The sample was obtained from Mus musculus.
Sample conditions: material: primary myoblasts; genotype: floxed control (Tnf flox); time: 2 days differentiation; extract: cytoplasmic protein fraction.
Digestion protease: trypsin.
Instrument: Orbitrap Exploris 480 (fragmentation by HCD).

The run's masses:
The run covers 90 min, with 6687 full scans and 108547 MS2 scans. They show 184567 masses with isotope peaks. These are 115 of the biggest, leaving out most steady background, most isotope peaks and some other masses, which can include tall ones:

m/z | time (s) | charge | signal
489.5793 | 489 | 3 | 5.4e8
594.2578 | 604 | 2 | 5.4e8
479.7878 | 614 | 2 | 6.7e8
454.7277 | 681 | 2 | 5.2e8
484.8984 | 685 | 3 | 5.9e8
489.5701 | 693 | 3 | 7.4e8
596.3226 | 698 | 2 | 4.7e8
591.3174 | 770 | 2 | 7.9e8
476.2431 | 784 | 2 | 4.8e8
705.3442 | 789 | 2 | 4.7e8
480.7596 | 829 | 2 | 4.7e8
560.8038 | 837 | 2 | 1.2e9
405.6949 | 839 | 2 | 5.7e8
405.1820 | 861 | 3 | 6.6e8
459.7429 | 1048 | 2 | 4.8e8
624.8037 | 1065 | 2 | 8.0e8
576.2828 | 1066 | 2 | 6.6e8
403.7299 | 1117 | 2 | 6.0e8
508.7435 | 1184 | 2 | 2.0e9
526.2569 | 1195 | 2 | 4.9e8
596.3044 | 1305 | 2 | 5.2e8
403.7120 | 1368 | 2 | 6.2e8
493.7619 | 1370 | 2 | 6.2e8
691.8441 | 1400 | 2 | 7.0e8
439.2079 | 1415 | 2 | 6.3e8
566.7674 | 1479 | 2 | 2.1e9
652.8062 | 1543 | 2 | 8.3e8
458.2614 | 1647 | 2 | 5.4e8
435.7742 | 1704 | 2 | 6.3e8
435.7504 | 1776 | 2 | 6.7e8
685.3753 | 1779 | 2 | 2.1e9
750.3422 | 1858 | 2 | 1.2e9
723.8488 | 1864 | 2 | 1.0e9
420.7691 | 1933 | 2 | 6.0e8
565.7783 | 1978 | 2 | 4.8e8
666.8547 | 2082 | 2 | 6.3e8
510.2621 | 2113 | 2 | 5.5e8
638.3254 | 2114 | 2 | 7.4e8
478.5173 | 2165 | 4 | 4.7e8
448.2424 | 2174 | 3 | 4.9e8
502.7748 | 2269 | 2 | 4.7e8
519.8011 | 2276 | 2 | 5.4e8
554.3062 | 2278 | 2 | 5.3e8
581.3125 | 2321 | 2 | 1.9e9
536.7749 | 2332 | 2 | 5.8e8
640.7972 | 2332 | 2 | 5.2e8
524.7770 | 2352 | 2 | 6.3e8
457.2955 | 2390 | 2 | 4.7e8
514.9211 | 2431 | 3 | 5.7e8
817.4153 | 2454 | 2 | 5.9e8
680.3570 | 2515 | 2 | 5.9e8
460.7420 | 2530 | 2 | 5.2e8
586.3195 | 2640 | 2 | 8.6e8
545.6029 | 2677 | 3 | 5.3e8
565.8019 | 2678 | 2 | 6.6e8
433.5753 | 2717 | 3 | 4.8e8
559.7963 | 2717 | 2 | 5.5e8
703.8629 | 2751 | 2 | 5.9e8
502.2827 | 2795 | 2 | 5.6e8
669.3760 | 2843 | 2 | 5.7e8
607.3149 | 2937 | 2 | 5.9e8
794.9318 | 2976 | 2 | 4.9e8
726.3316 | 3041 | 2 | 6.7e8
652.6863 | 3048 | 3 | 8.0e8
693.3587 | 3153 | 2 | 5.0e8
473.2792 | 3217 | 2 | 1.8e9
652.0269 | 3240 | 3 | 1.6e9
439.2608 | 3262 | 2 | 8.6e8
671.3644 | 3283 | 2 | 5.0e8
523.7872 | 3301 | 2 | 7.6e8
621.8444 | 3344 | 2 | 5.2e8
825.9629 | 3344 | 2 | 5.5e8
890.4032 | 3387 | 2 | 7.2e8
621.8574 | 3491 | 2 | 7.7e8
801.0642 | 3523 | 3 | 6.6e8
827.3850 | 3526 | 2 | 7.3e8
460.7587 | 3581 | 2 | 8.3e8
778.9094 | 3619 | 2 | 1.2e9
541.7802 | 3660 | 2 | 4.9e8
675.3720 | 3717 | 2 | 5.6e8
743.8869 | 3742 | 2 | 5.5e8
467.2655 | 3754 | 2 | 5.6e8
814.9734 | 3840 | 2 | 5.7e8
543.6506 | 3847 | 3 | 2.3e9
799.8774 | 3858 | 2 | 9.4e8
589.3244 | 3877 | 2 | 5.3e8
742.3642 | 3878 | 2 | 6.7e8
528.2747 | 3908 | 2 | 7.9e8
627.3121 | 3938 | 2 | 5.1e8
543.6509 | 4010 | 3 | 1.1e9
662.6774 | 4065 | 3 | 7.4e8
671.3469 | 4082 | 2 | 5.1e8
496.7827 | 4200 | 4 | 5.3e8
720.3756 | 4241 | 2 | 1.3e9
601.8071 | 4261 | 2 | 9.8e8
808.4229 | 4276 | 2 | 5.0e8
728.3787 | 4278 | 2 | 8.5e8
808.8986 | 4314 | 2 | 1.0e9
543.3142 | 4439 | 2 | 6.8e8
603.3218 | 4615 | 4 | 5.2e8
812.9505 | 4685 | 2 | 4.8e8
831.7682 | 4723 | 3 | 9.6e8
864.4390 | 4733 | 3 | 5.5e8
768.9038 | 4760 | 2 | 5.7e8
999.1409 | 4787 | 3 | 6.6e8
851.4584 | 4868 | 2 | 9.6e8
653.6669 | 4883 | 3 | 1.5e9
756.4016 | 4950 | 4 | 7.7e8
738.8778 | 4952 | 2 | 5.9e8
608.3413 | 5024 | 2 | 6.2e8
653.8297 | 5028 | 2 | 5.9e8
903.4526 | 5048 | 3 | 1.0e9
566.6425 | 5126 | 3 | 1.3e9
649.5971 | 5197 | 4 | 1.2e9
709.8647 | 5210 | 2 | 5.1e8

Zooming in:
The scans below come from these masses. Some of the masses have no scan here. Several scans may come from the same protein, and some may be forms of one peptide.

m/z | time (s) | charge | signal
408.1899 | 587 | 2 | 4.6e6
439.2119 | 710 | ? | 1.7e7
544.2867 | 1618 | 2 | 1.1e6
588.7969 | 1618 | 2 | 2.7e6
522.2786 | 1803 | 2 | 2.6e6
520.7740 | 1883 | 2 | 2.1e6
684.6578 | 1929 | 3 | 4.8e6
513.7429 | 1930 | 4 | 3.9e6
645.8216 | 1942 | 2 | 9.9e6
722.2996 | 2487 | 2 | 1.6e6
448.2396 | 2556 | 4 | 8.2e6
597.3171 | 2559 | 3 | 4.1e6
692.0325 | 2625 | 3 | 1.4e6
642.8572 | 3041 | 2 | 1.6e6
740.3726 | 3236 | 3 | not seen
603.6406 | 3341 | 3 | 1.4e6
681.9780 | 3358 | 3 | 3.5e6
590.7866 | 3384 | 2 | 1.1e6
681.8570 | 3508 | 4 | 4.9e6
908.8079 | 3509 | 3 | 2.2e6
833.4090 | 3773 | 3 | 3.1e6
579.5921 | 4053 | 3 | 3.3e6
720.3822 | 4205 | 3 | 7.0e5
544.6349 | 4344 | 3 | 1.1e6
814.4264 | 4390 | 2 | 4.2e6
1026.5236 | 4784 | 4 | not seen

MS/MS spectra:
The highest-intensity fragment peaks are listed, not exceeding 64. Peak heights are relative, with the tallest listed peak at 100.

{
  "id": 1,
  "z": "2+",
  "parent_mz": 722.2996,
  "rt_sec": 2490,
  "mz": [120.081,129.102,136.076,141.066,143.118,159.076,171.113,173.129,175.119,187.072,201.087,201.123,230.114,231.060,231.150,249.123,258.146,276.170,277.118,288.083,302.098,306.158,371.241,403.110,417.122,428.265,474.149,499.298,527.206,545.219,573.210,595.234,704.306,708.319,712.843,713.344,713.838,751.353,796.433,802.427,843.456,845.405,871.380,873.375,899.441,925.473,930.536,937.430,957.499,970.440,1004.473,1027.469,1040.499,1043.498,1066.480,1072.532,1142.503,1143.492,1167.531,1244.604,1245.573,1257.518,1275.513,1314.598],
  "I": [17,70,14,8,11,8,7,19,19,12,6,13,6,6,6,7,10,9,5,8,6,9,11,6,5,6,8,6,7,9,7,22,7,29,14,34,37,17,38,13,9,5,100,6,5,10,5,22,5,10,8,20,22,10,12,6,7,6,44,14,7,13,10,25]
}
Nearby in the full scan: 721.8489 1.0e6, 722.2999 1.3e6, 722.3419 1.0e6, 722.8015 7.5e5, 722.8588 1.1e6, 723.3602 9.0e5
Fragment ions: y1 +R (175.119), y2 +M (306.158), y4 +C[Carbamidomethyl]E (595.234), y5 +L (708.319), y6 +Y (871.380), y7 +V (970.440), y8 +G (1027.469), y9 +D (1142.503), y10 +D (1257.518), b2 +AD (187.072), b3 +D (302.098), b4 +D (417.122), b5 +G (474.149), b6 +V (573.210), a2 (159.076), a6 (545.219), int. DDG (288.083), int. DDDG (403.110), Y immonium (136.076)
Proposed peptides:
* ADDDGVYLC[Carbamidomethyl]EMR, 99%
From: Obscurin-like protein 1 (Obsl1, D3YYU8)

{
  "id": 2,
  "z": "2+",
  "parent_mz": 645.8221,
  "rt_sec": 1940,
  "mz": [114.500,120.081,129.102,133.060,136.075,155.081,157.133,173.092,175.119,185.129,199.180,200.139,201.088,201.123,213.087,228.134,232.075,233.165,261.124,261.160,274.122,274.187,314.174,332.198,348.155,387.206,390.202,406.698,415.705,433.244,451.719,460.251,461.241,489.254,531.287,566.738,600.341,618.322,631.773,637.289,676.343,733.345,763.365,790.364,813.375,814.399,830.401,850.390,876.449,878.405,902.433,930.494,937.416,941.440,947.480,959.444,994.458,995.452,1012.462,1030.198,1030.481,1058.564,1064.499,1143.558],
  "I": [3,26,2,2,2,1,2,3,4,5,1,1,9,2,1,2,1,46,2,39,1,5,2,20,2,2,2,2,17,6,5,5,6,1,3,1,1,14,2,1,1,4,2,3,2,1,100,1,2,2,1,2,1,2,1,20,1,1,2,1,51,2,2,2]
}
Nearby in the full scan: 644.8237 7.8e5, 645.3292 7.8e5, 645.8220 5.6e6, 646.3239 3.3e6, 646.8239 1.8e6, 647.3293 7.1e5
Fragment ions: y1 +R (175.119), y2 +V (274.187), y4 +GE (460.251), y5 +A (531.287), y6 +S (618.322), y7 +D (733.345), y8 +P (830.401), y8++ (415.705), y9 +E (959.444), y10 +A (1030.481), y11 +L (1143.558), b2 +FL (261.160), b3 +A (332.198), b4 +E (461.241), y8-H2O++ (406.698), y9-H2O (941.440), y10-H2O (1012.462), b8-H2O (813.375), a2 (233.165), a4 (433.244), int. LA-CO (157.133), int. AE-CO (173.092), int. LA (185.129), int. AE (201.088), int. PD (213.087), int. LAE (314.174), F immonium (120.081)
Proposed peptides:
* FLAEPDSAGEVR, 99%
From: Kelch-like protein 40 (Klhl40, Q9D783)

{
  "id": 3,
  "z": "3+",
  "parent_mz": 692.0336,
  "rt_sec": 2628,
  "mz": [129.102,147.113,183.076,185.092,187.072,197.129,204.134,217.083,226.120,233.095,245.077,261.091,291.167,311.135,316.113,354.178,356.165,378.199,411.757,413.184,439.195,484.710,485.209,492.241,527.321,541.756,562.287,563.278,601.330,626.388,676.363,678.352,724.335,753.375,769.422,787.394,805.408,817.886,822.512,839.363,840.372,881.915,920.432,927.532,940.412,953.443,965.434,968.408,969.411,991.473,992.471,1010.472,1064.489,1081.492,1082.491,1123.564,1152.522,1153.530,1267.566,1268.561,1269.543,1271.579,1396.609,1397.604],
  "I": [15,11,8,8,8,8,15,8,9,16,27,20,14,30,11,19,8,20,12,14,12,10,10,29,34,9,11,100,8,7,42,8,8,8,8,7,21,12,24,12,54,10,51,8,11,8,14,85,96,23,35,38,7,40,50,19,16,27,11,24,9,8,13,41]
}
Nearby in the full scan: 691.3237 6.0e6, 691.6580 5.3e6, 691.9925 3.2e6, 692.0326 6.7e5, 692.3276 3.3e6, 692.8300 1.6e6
Fragment ions: y1 +K (147.113), y5 (527.321), y6 +V (626.388), y8 +PV (822.512), y8++ (411.757), b2 +PQ (226.120), b3 +Q (354.178), b8 (965.434), y1-H2O (129.102)
Proposed peptides:
* PQQPQQEEVTSPVVPPSVK, 90%
From: Nuclear receptor-binding protein (Nrbp1, Q99J45)

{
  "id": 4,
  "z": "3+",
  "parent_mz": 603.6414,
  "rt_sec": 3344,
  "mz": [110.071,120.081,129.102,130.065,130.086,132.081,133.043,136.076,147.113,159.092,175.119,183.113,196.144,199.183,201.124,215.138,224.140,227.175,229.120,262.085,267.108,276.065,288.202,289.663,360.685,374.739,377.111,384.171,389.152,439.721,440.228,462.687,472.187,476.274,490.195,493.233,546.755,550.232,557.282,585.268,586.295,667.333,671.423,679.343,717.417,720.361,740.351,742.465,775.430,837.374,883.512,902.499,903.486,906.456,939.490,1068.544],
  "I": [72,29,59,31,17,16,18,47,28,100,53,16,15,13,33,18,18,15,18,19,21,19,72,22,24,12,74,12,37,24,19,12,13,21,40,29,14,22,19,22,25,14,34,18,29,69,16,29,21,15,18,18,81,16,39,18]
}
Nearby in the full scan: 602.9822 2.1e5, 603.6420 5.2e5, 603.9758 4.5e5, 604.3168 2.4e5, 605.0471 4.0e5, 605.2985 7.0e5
Fragment ions: none
Proposed peptides: no confident match

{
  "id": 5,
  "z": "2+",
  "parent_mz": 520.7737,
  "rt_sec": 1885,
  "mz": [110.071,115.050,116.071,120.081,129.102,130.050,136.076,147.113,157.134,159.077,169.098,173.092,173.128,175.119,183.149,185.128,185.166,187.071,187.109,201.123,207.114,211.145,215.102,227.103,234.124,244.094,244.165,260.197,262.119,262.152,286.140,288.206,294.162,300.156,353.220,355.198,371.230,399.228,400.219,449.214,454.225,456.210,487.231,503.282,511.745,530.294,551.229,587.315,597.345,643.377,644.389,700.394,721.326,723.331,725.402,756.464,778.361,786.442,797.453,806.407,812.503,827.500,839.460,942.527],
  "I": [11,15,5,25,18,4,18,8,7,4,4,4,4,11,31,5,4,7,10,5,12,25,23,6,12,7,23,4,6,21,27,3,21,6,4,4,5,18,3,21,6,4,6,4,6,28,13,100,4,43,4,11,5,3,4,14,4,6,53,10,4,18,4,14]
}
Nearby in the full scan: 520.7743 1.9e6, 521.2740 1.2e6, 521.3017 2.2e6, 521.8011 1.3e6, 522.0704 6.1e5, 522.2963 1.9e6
Fragment ions: y1 +R (175.119), y2 +S (262.152), y5 +PLD (587.315), y5++ (294.162), y6 +L (700.394), y7 +P (797.453), y7++ (399.228), b2 +GG (115.050), b3 +E (244.094), b5 +PL (454.225)
Proposed peptides:
* GGEPLPLDSR, 99%
From: Obscurin-like protein 1 (Obsl1, D3YYU8)
Probably mixed in: VDALLSAQPK, charge 2, m/z 521.30; its peaks: y1 (147.113), b2 (215.102), y2 (244.165), b3 (286.140), y5 (530.294), y6 (643.377), y7 (756.464), y8 (827.500), y9 (942.527)

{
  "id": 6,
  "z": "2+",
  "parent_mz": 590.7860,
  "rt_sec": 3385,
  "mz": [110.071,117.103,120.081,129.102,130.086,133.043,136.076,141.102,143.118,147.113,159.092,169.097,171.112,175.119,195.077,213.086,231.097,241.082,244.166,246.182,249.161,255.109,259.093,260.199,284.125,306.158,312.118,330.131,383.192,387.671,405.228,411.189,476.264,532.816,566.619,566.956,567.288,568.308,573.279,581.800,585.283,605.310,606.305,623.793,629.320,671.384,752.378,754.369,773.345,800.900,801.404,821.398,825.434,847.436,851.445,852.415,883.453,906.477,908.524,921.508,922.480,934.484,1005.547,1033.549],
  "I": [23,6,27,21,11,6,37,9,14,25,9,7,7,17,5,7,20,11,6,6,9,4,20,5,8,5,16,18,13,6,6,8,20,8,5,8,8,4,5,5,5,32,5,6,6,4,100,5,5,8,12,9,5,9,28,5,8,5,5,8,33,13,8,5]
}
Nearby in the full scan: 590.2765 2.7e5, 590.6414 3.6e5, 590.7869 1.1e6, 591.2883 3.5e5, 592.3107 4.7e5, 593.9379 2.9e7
Fragment ions: y1 +R (175.119), y2 +M (306.158), y3 +V (405.228), y4 +A (476.264), y5 +E (605.310), y6 +F (752.378), y7 +V (851.445), y8 +A (922.480), b2 +EE (259.093), b3 +A (330.131), b2-H2O (241.082), b3-H2O (312.118), b4-H2O (411.189), a2 (231.097), int. AV-CO (143.118), int. AV (171.112), F immonium (120.081)
Proposed peptides:
* EEAVFEAVMR, 99%
From: Kelch-like protein 40 (Klhl40, Q9D783)

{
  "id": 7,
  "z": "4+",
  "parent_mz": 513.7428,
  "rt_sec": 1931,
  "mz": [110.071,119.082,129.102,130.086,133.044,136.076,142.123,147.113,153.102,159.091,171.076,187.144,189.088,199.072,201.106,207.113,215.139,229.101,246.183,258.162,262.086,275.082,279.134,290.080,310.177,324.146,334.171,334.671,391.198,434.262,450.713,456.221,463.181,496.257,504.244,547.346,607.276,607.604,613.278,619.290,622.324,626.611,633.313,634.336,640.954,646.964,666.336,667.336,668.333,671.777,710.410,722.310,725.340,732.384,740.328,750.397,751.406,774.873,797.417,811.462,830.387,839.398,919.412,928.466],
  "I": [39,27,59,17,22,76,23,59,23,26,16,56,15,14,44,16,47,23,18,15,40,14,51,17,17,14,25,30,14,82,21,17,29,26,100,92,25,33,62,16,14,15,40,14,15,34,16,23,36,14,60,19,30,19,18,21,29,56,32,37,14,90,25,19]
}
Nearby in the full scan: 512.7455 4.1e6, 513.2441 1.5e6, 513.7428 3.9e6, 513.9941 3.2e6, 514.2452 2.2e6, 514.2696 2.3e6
Fragment ions: y1 +K (147.113), y2 +Y (310.177), y3 +W (496.257), y4 +H (633.313), y5 +V (732.384), y11++ (725.340), y12++ +V (774.873), y13++ +E (839.398), y14++ +C[Carbamidomethyl] (919.412), y14+++ (613.278), y15+++ +T (646.964), b2 +LT (215.139), y1-H2O (129.102), y1-NH3 (130.086), y13-H2O++ (830.387), a2 (187.144), H immonium (110.071), C(cam) immonium (133.044), Y immonium (136.076), W immonium (159.091)
Proposed peptides:
* LTC[Carbamidomethyl]EVDREDTTVHWYK, 99%
From: Obscurin-like protein 1 (Obsl1, D3YYU8)
Probably mixed in: ESTYLSSLK, charge 2, m/z 514.27; its peaks: y4 (434.262), y5 (547.346), y6 (710.410), y7 (811.462)

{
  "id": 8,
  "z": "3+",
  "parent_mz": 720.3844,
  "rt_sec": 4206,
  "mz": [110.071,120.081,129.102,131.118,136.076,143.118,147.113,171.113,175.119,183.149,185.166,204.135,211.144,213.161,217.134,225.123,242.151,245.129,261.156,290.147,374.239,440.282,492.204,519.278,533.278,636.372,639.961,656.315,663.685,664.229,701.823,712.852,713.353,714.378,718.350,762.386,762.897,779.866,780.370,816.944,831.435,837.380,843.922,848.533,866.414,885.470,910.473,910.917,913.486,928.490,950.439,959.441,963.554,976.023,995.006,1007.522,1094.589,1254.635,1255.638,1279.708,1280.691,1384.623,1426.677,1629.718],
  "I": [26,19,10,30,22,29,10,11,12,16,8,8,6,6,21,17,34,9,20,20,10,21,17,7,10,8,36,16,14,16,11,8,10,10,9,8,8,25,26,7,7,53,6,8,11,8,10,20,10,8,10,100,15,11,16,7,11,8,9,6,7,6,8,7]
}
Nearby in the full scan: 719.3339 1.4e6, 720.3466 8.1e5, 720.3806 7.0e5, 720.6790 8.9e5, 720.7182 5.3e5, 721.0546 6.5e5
Fragment ions: y1 +K (147.113), y2 +G (204.135), y3 +G (261.156), y4 +I (374.239), y6 +YV (636.372), y8 +LV (848.533), y9 +D (963.554), y10 +M (1094.589), y17++ (913.486), y18+++ +Y (663.685), b2 +AV (171.113), b9 (928.490), b10++ +H (533.278), b12++ +MD (656.315), b13++ +L (712.852), b14++ +V (762.386), b15++ +Y (843.922), y1-H2O (129.102), b9-H2O (910.473), a2 (143.118), prec-H2O+++ (714.378), H immonium (110.071), Y immonium (136.076), b13++ M+1 (713.353)
Proposed peptides:
* AVYGHTVLSHMDLVYVIGGK, 99%
From: Kelch-like protein 40 (Klhl40, Q9D783)

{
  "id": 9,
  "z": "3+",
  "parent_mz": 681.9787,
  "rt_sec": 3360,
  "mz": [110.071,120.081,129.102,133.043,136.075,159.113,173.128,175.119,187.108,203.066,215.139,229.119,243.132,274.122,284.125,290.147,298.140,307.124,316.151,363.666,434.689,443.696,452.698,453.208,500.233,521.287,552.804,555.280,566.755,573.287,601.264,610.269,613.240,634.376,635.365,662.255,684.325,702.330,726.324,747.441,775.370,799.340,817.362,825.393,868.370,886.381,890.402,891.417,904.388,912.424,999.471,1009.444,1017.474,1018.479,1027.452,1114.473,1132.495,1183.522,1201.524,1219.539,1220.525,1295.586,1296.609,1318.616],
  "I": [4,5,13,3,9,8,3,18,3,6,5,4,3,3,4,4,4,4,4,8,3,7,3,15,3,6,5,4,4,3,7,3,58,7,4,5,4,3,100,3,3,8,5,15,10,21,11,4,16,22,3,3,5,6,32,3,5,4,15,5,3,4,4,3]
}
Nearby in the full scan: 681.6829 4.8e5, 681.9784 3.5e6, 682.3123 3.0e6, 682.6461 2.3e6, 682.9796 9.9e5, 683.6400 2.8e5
Fragment ions: y1 +R (175.119), y2 +D (290.147), y3 +Y (453.208), y4 +C[Carbamidomethyl] (613.240), y4++ (307.124), y5 +L (726.324), y5++ (363.666), y6 +V (825.393), y7 +S (912.424), y8 +D (1027.452), b2 +EL (243.132), b5 +KDS (573.287), b6 +E (702.330), b7 +D (817.362), b8 +S (904.388), b8++ (452.698), b9 +L (1017.474), b10 +D (1132.495), b10++ (566.755), b11 +S (1219.539), b11++ (610.269), y8-H2O (1009.444), b5-H2O (555.280), b6-H2O (684.325), b7-H2O (799.340), b8-H2O (886.381), b8-H2O++ (443.696), b9-H2O (999.471), b9-H2O++ (500.233), b11-H2O (1201.524), b11-H2O++ (601.264), a2 (215.139), int. SV-CO (159.113), int. SV (187.108), int. DS (203.066), int. LD (229.119), int. LC[Carbamidomethyl] (274.122), int. DSL-H2O (298.140), int. DSL (316.151), C(cam) immonium (133.043), Y immonium (136.075), b9 M+1 (1018.479)
Proposed peptides:
* ELKDSEDSLDSVLC[Carbamidomethyl]YDR, 99%
From: Kelch-like protein 40 (Klhl40, Q9D783)

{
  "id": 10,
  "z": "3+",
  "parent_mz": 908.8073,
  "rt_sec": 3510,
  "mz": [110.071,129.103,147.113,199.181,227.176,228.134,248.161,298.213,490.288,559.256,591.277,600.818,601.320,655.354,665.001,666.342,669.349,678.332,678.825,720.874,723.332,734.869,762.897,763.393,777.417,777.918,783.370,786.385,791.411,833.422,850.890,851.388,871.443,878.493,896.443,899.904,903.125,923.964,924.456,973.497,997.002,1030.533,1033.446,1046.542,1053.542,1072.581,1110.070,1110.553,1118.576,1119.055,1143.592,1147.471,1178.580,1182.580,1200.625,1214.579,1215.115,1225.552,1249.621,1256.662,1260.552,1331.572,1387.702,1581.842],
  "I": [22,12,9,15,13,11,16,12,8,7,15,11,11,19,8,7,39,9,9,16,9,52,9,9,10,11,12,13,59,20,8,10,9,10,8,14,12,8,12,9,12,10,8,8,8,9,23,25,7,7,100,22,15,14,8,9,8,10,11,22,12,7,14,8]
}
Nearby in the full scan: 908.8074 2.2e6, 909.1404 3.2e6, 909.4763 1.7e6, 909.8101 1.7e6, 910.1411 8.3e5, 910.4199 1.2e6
Fragment ions: y1 +K (147.113), y2 +T (248.161), y4 +EI (490.288), y9 (1046.542), y10 +P (1143.592), y11 +I (1256.662), y12 +M (1387.702), y13++ +H (762.897), y16++ +GHQ (923.964), y17++ +V (973.497), y20++ +HC[Carbamidomethyl]I (1178.580), y22++ +AA (1249.621), b2 +LL (227.176), b3 +A (298.213), b6 +AHC[Carbamidomethyl] (666.342), b8 +IV (878.493), b10 +GH (1072.581), b11 +Q (1200.625), b11++ (600.818), b12++ +H (669.349), b13++ +M (734.869), b14++ +I (791.411), b18++ (997.002), b19++ +L (1053.542), b21++ +EE (1182.580), y1-H2O (129.103), y5-H2O (601.320), a2 (199.181), prec-NH3+++ (903.125), H immonium (110.071), y13++ M+1 (763.393)
Proposed peptides:
* LLAAHC[Carbamidomethyl]IVGHQHMIPENALEEITK, 99%
From: Nuclear receptor-binding protein (Nrbp1, Q99J45)

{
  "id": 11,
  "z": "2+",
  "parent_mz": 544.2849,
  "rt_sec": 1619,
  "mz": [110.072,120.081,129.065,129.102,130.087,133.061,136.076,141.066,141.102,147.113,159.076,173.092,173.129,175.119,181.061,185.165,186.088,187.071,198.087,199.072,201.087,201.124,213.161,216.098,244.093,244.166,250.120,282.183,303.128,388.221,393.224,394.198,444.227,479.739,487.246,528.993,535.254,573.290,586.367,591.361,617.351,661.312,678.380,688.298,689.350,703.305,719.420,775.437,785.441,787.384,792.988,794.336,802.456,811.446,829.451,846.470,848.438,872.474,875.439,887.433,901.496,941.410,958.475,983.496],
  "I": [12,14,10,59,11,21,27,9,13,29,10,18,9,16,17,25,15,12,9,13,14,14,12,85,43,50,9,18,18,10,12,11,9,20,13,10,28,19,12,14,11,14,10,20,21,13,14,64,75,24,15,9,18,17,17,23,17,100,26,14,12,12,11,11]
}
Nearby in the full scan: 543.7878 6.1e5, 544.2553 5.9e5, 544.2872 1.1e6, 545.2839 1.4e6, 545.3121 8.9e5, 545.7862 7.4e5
Fragment ions: y1 +K (147.113), y5 (617.351), y7 +PA (785.441), y7++ (393.224), y8 +S (872.474), b2 +SQ (216.098), b3 +S (303.128), y1-H2O (129.102), y1-NH3 (130.087), y9-NH3 (983.496), b2-H2O (198.087), b2-NH3 (199.072), int. PAL (282.183)
Proposed peptides:
* SQSPALELDK, 70%
From: Nuclear receptor-binding protein (Nrbp1, Q99J45), if the peptide is right

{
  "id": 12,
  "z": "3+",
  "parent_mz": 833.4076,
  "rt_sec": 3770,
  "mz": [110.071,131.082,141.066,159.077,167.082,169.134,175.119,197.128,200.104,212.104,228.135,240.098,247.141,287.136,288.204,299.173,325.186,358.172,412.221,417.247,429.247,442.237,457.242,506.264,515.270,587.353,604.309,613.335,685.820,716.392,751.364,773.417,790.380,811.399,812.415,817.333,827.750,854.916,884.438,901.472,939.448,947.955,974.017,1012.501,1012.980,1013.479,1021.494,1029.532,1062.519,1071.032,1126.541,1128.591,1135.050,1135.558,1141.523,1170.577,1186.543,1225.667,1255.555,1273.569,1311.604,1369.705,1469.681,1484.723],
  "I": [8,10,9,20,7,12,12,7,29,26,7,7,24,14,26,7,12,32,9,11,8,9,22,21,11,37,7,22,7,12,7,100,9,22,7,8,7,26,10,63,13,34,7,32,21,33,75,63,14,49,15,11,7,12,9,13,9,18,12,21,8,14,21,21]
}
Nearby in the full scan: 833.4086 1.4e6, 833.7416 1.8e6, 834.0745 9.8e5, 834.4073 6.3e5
Fragment ions: y1 +R (175.119), y2 +L (288.204), y3 +E (417.247), y5 +GL (587.353), y6 +E (716.392), y7 +G (773.417), y8 +Q (901.472), y9 +Q (1029.532), y9++ (515.270), y10 +V (1128.591), y11 +P (1225.667), y11++ (613.335), y13 +GS (1369.705), y14 +N[Deamidated] (1484.723), y15++ +H (811.399), y16++ +S (854.916), y17++ +W (947.955), y18++ +F (1021.494), y19++ +V (1071.032), y20++ +Q (1135.050), y21++ +A (1170.577), b2 +AS (159.077), b4 +AQ (358.172), b5 +V (457.242), b6 +F (604.309), b7 +W (790.380), b11 (1186.543), b12 +S (1273.569), b13++ +P (685.820), b14 +V (1469.681), y8-NH3 (884.438), y8-H2O++ (442.237), y9-NH3 (1012.501), y9-H2O++ (506.264), y17-NH3++ (939.448), y18-NH3++ (1012.980), y19-NH3++ (1062.519), y20-NH3++ (1126.541), b2-H2O (141.066), b3-H2O (212.104), b12-H2O (1255.555), a2 (131.082), a5 (429.247), int. PV-CO (169.134), int. PV (197.128), int. AQ (200.104), int. QV (228.135), int. SAQ (287.136), int. AQV (299.173), int. PVQ (325.186), int. SPVQ (412.221), H immonium (110.071), y18-NH3++ M+1 (1013.479), y20++ M+1 (1135.558)
Proposed peptides:
* ASAQVFWSHN[Deamidated]GSPVQQGEGLELR, 98%
From: Obscurin-like protein 1 (Obsl1, D3YYU8)

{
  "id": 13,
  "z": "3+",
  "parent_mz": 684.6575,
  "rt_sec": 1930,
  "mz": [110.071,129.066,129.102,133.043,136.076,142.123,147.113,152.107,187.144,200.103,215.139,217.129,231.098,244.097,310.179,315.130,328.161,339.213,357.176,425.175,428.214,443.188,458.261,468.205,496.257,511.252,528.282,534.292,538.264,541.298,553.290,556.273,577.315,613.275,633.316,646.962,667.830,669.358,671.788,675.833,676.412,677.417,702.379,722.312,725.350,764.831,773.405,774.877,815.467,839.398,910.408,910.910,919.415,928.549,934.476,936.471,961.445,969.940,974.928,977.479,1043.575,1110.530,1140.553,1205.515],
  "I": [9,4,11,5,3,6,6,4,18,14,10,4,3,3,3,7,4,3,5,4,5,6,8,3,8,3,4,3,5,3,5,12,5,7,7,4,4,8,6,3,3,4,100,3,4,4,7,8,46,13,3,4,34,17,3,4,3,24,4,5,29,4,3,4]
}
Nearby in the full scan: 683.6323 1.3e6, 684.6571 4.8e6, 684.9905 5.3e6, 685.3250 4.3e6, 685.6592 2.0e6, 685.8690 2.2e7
The same neutral mass as scan 7, in a different charge state and at about the same time. The peaks in common include that scan's y3, y4, y11++, y12++, y13++, y14++, y14+++ and y15+++.
Fragment ions: y1 +K (147.113), y2 +Y (310.179), y3 +W (496.257), y4 +H (633.316), y7 +TTV (934.476), y10++ +RED (667.830), y11++ +D (725.350), y12++ +V (774.877), y13++ +E (839.398), y14++ +C[Carbamidomethyl] (919.415), y14+++ (613.275), y15++ +T (969.940), y15+++ (646.962), b2 +LT (215.139), y1-H2O (129.102), y14-H2O++ (910.408), y14-NH3++ (910.910), a2 (187.144), H immonium (110.071), C(cam) immonium (133.043), Y immonium (136.076)
Proposed peptides:
* LTC[Carbamidomethyl]EVDREDTTVHWYK, 99%
From: Obscurin-like protein 1 (Obsl1, D3YYU8)

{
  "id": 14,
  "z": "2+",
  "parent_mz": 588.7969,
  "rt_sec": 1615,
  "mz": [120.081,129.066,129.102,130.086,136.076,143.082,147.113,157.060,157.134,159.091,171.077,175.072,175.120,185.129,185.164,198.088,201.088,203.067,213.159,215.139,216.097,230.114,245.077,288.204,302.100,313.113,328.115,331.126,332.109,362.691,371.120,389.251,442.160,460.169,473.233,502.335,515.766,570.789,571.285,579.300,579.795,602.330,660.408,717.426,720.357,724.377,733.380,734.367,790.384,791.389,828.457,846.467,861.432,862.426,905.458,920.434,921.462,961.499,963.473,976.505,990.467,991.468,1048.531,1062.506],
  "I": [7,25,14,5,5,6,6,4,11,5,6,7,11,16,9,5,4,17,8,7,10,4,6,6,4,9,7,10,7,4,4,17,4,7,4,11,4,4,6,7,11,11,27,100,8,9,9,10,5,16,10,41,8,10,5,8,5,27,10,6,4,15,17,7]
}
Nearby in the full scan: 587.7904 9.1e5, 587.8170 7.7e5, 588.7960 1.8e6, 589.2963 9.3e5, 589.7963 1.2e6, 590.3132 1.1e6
Fragment ions: y1 +R (175.120), y2 +L (288.204), y3 +T (389.251), y4 +L (502.335), y6 +AS (660.408), y7 +G (717.426), y8 +E (846.467), y9 +D (961.499), y10 +S (1048.531), b2 +GA (129.066), b3 +S (216.097), b4 +D (331.126), b5 +E (460.169), y8-H2O (828.457), y10-H2O++ (515.766), b3-H2O (198.088), b4-H2O (313.113), b5-H2O (442.160), prec-H2O++ (579.795), int. SD-CO (175.072), int. SD (203.067), int. LT (215.139), int. DE (245.077), int. DEG (302.100), int. SDE (332.109)
Proposed peptides:
* GASDEGASLTLR, 99%
From: Obscurin-like protein 1 (Obsl1, D3YYU8)

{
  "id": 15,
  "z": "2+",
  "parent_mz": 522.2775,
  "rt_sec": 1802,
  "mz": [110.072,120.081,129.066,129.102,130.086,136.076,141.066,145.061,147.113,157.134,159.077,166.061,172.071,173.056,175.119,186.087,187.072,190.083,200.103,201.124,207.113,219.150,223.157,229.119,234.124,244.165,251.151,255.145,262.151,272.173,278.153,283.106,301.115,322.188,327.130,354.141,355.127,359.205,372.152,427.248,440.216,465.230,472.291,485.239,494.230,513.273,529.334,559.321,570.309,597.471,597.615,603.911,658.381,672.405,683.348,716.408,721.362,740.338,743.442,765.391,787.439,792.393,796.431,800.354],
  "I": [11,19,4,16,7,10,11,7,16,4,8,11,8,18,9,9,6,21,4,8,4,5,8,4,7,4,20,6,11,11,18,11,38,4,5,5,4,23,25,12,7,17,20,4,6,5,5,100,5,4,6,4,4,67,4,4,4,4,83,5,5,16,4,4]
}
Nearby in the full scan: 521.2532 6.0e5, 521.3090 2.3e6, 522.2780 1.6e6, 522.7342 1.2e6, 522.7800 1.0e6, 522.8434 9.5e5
Fragment ions: y1 +R (175.119), y2 +P (272.173), y3 +S (359.205), y4 +L (472.291), y5 +S (559.321), y6 +L (672.405), y7 +A (743.442), b2 +DG (173.056), b3 +Q (301.115), b4 +A (372.152), b5 +L (485.239), y2-NH3 (255.145), y8-H2O++ (427.248), b3-H2O (283.106), b4-H2O (354.141), b4-NH3 (355.127), a2 (145.061), prec-H2O++ (513.273), int. GQ (186.087), int. QA (200.103), int. LS (201.124)
Proposed peptides:
* DGQALSLSPR, 99%
From: Obscurin-like protein 1 (Obsl1, D3YYU8)

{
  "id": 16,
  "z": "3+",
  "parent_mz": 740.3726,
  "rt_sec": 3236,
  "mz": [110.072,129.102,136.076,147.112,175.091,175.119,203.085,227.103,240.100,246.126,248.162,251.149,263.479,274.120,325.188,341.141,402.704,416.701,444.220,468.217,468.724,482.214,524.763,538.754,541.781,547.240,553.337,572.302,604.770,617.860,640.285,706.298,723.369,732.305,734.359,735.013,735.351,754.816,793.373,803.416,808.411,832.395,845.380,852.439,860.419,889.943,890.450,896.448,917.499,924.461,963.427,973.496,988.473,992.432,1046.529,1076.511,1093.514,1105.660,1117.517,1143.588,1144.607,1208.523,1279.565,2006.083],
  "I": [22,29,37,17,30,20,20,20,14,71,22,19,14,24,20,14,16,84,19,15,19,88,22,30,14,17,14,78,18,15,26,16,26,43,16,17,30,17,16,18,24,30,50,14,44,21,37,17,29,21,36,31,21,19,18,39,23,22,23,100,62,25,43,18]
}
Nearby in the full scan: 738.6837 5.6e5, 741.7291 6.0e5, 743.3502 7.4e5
Against scan 10, the neutral mass is about 505.30 Da lighter. Shared peaks include scan 10's y1, y2, y9, y10 and y17++. Moved by the same mass, divided by the ion's charge: scan 10's b12++ to 416.701 (b7++ here), b13++ to 482.214 (b8++ here), b14++ to 538.754 (b9++ here).
Fragment ions: y1 +K (147.112), y2 +T (248.162), y8 (917.499), y9 +E (1046.529), y10 +P (1143.588), y10++ (572.302), y17++ (973.496), b2 +C[Carbamidomethyl]I (274.120), b7 (832.395), b7++ (416.701), b8 +M (963.427), b8++ (482.214), b9 +I (1076.511), b9++ (538.754), y1-H2O (129.102), b13-H2O++ (735.351), a2 (246.126), prec-H2O+++ (734.359), int. PE (227.103), H immonium (110.072)
Proposed peptides:
* C[Carbamidomethyl]IVGHQHMIPENALEEITK, 90%
From: Nuclear receptor-binding protein (Nrbp1, Q99J45)

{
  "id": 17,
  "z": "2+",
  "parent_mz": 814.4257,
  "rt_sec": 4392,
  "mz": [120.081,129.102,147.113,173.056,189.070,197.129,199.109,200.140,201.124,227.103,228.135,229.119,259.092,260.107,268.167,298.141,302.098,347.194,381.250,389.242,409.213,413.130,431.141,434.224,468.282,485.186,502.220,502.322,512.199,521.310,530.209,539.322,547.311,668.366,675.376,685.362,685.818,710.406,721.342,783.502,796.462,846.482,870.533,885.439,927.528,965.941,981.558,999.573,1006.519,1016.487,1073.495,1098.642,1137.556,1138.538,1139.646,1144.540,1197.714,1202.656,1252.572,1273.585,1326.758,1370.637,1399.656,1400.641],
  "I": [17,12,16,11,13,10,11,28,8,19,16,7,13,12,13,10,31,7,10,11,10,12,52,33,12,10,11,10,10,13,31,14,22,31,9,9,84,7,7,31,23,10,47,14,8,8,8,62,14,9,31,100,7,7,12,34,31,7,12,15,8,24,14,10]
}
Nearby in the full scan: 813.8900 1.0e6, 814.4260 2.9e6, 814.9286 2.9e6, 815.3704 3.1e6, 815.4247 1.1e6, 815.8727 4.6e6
Fragment ions: y1 +K (147.113), y3 +LE (389.242), y4 +L (502.322), y7 +PAL (783.502), y8 +S (870.533), y9 +E (999.573), y10 +V (1098.642), y11 +V (1197.714), y12 +E (1326.758), b2 +DG (173.056), b3 +E (302.098), b4 +E (431.141), b5 +V (530.209), y1-H2O (129.102), y9-H2O (981.558), b4-H2O (413.130), b5-H2O (512.199)
Proposed peptides:
* DGEEVVESPALLLEK, 99%
From: Obscurin-like protein 1 (Obsl1, D3YYU8)
Probably mixed in: MGAPEAGMAEYLFDK, charge 2, m/z 815.37; its peaks: b2 (189.070), b3 (260.107), y5 (685.362), y7 (885.439), y9 (1073.495), y10 (1144.540), y11 (1273.585), y12 (1370.637)

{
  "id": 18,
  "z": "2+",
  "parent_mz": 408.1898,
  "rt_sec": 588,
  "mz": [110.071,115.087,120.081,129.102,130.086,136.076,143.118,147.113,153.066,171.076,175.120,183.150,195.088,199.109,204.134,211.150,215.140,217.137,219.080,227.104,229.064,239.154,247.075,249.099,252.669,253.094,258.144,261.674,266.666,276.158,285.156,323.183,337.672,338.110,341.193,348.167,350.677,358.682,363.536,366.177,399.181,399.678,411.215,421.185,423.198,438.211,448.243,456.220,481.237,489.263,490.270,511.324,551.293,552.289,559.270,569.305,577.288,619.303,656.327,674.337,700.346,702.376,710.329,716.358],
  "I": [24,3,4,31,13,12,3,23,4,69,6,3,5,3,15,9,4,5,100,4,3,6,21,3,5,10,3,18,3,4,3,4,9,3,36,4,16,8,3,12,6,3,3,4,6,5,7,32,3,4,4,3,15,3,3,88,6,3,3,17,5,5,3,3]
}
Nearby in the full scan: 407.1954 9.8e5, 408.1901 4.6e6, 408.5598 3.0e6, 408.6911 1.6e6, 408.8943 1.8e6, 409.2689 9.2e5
Fragment ions: y1 +K (147.113), y2 +G (204.134), y3 +H (341.193), y4 +D (456.220), y5 +L (569.305), y5++ (285.156), y6 +M (700.346), y6++ (350.677), b2 +DM (247.075), y1-H2O (129.102), y1-NH3 (130.086), y3-H2O (323.183), y4-H2O (438.211), y5-H2O (551.293), b2-H2O (229.064), a2 (219.080), prec-H2O++ (399.181), prec-NH3++ (399.678), int. HG (195.088), int. DH (253.094), int. LDH (366.177), int. LDHG (423.198), H immonium (110.071)
Proposed peptides:
* DMLDHGK, 99%
From: Kelch-like protein 40 (Klhl40, Q9D783)

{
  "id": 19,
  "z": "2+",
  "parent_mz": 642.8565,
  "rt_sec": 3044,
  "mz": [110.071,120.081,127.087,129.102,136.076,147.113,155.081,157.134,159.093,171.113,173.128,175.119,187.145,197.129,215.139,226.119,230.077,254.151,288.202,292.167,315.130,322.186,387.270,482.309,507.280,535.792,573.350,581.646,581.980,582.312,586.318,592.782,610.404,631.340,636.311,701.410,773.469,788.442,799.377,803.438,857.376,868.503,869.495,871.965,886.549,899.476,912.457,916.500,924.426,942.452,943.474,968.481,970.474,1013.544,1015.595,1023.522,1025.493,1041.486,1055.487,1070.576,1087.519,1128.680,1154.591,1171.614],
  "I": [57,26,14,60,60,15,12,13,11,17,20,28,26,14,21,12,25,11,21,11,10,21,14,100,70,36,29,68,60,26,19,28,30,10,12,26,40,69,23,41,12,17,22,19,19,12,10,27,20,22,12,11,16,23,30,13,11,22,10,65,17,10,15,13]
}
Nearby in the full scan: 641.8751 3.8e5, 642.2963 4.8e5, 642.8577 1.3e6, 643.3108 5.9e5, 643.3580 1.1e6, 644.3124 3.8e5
Fragment ions: y1 +R (175.119), y2 +L (288.202), y3 +V (387.270), y4 +W (573.350), y5 +Q (701.410), y6 +S (788.442), y7 +Q (916.500), y8 +P (1013.544), y8++ (507.280), y9 +G (1070.576), y9++ (535.792), y10 +T (1171.614), y10++ (586.318), b2 +LT (215.139), y7-NH3 (899.476), y10-NH3 (1154.591), b2-H2O (197.129), b3-H2O (254.151), a2 (187.145), W immonium (159.093)
Proposed peptides:
* LTGPQSQWVLR, 99%
From: Obscurin-like protein 1 (Obsl1, D3YYU8)

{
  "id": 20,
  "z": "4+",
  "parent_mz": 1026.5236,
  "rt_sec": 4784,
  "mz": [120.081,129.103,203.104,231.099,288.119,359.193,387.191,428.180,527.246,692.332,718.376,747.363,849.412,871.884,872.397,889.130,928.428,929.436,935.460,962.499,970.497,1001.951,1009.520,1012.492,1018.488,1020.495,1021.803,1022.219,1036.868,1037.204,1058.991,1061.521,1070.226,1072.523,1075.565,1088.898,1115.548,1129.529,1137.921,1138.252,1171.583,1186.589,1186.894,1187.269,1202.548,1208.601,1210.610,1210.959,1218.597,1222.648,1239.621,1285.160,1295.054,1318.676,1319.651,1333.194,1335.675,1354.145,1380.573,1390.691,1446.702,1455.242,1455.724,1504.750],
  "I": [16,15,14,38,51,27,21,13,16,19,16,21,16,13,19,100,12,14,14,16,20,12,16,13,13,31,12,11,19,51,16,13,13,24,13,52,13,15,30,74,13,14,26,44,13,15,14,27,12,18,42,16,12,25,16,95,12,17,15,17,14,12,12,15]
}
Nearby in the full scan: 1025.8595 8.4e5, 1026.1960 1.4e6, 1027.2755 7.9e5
Fragment ions: y8 (935.460), y9 +H (1072.523), y10 +V (1171.583), y11 +F (1318.676), y18++ (1061.521), y20++ +HI (1186.589), y23++ +PPV (1333.194), y23+++ (889.130), y24++ +D (1390.691), y27+++ +TVQ (1036.868), y29+++ +GV (1088.898), y30+++ +F (1137.921), y33+++ +SAF (1239.621), b2 +TE (231.099), b3 +G (288.119), b4 +V (387.191), b7 +SAF (692.332), b23++ (1210.610), b6-H2O (527.246), a2 (203.104), a4 (359.193), F immonium (120.081), y27+++ M+1 (1037.204), y30+++ M+1 (1138.252)
Proposed peptides:
* TEGVSAFFGVTVQDPPVHIVNPQEHVFVHAITSEC[Carbamidomethyl]VR, 90%
From: Obscurin-like protein 1 (Obsl1, D3YYU8)
Probably mixed in: EELYQGDAFHQADTHIFIIMGASGDLAK, charge 3, m/z 1026.49; its peaks: y8 (718.376), y9 (849.412), y10 (962.499), y12 (1222.648)

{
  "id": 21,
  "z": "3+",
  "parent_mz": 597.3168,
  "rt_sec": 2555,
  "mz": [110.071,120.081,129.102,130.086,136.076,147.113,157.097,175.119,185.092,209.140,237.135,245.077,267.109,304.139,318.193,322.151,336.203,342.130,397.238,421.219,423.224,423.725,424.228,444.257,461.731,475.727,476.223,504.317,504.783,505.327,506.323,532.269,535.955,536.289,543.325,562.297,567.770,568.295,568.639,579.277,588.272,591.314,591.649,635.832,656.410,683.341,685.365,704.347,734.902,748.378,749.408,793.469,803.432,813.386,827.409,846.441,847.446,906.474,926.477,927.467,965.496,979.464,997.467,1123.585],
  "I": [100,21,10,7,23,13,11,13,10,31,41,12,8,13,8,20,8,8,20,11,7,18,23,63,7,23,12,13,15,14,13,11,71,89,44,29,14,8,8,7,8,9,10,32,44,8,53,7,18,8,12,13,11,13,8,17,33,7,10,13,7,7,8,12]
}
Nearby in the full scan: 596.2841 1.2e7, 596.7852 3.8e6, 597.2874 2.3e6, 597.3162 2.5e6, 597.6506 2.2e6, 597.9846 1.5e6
Fragment ions: y1 +R (175.119), y4 +PTA (444.257), y5 +V (543.325), y6 +L (656.410), y7 +H (793.469), y7++ (397.238), y10++ +GSA (504.783), y11 +N[Deamidated] (1123.585), y11++ (562.297), y12++ +F (635.832), y13++ +V (685.365), y14++ +V (734.902), y15++ +H (803.432), y15+++ (535.955), b2 +SP (185.092), b3 +H (322.151), b4 +V (421.219), b10 (997.467), b11++ +H (567.770), b3-H2O (304.139), b10-H2O (979.464), a2 (157.097), prec-H2O+++ (591.314), int. HV-CO (209.140), int. HV (237.135), int. HVV (336.203), H immonium (110.071), F immonium (120.081), y15+++ M+1 (536.289), prec-H2O+++ M+1 (591.649)
Proposed peptides:
* SPHVVFN[Deamidated]GSAHLVPTAR, 99%
From: Obscurin-like protein 1 (Obsl1, D3YYU8)

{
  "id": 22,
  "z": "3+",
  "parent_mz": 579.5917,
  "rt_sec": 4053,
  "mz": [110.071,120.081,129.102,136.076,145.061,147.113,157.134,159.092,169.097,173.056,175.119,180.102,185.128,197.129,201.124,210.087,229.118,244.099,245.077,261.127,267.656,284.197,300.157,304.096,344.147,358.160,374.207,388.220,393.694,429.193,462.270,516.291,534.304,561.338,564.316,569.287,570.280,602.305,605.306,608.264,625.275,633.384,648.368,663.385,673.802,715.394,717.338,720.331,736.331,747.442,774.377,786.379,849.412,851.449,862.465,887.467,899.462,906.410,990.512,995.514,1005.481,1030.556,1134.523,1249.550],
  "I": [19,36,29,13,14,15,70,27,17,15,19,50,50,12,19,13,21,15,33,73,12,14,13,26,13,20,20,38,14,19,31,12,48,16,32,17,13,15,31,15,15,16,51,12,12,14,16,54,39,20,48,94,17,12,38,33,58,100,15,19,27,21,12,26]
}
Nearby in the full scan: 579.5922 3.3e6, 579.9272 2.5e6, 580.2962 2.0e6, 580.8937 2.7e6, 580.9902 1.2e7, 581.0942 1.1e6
Fragment ions: y1 +K (147.113), y5 (605.306), y6 +D (720.331), y7 +W (906.410), y8 +V (1005.481), y9 +E (1134.523), y10 +D (1249.550), y10++ (625.275), y12++ +AL (717.338), b2 +DG (173.056), b3 +M (304.096), y1-H2O (129.102), a2 (145.061), int. ALD (300.157), int. DEV (344.147), int. LDE (358.160), H immonium (110.071), F immonium (120.081), W immonium (159.092)
Proposed peptides:
* DGMALDEVWDSSHFK, 99%
From: Obscurin-like protein 1 (Obsl1, D3YYU8)

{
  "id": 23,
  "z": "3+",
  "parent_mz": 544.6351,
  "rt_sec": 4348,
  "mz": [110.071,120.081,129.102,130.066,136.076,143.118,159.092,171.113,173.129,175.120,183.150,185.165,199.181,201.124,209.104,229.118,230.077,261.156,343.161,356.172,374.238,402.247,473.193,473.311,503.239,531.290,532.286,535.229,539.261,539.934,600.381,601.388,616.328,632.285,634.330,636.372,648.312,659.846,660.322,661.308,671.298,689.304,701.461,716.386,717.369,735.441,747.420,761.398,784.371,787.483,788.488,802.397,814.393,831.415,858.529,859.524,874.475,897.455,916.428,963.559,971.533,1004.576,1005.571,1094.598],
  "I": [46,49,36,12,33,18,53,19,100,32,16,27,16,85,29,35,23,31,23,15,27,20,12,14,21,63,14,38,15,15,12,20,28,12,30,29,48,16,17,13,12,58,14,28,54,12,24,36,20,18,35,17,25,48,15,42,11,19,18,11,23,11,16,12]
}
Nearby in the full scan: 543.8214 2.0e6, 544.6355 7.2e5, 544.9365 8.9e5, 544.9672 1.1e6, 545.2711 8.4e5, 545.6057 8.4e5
Compared with scan 8, the neutral mass is about 527.25 Da lighter. The peaks in common include that scan's y3, y4, y6, y9 and y10.
Fragment ions: y3 +GGK (261.156), y4 +I (374.238), y5 +V (473.311), y6 +Y (636.372), y7 +V (735.441), y9 +DL (963.559), y10 +M (1094.598), y11++ +H (616.328), y12++ +S (659.846), y13++ +L (716.386), b2 +TV (201.124), b7 (784.371), b8 +L (897.455), y1-H2O (129.102), a2 (173.129), H immonium (110.071), Y immonium (136.076)
Proposed peptides:
* TVLSHMDLVYVIGGK, 99%
From: Kelch-like protein 40 (Klhl40, Q9D783)

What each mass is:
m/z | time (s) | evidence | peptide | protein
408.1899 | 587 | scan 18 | DMLDHGK | Klhl40
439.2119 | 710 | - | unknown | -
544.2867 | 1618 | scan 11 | SQSPALELDK (uncertain) | Nrbp1, if the peptide is right
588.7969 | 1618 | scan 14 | GASDEGASLTLR | Obsl1
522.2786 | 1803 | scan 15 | DGQALSLSPR | Obsl1
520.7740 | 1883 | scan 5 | GGEPLPLDSR | Obsl1
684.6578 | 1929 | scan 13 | LTC[Carbamidomethyl]EVDREDTTVHWYK | Obsl1
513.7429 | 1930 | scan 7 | LTC[Carbamidomethyl]EVDREDTTVHWYK | Obsl1
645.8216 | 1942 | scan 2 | FLAEPDSAGEVR | Klhl40
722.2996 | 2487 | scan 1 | ADDDGVYLC[Carbamidomethyl]EMR | Obsl1
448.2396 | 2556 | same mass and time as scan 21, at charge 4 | SPHVVFN[Deamidated]GSAHLVPTAR | Obsl1
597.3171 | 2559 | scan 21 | SPHVVFN[Deamidated]GSAHLVPTAR | Obsl1
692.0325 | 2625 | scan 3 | PQQPQQEEVTSPVVPPSVK | Nrbp1
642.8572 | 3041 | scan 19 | LTGPQSQWVLR | Obsl1
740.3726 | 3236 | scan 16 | C[Carbamidomethyl]IVGHQHMIPENALEEITK | Nrbp1
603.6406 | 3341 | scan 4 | unknown | -
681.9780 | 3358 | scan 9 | ELKDSEDSLDSVLC[Carbamidomethyl]YDR | Klhl40
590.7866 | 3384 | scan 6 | EEAVFEAVMR | Klhl40
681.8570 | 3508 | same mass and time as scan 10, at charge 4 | LLAAHC[Carbamidomethyl]IVGHQHMIPENALEEITK | Nrbp1
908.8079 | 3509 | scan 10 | LLAAHC[Carbamidomethyl]IVGHQHMIPENALEEITK | Nrbp1
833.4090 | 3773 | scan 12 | ASAQVFWSHN[Deamidated]GSPVQQGEGLELR | Obsl1
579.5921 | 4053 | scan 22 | DGMALDEVWDSSHFK | Obsl1
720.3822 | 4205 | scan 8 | AVYGHTVLSHMDLVYVIGGK | Klhl40
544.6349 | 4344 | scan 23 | TVLSHMDLVYVIGGK | Klhl40
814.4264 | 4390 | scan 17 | DGEEVVESPALLLEK | Obsl1
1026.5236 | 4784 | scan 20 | TEGVSAFFGVTVQDPPVHIVNPQEHVFVHAITSEC[Carbamidomethyl]VR | Obsl1

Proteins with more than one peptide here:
- Scans 1, 5, 7, 12, 13, 14, 15, 17, 19, 20, 21 and 22: 11 peptides of Obscurin-like protein 1 (Obsl1, D3YYU8). These scans cover residues 131-141, 164-178, 184-195, 404-415, 601-617, 790-842, 934-948, 1200-1222, 1394-1403 and 1572-1581 of its 1804 residues.
- Scans 2, 6, 8, 9, 18 and 23: 6 peptides of Kelch-like protein 40 (Klhl40, Q9D783). These scans cover residues 25-31, 62-73, 191-200, 421-437 and 451-470 of its 621 residues.
- Scans 3, 10 and 16: 3 peptides of Nuclear receptor-binding protein (Nrbp1, Q99J45). These scans cover residues 335-358 and 412-430 of its 535 residues. Scan 11 may belong here too.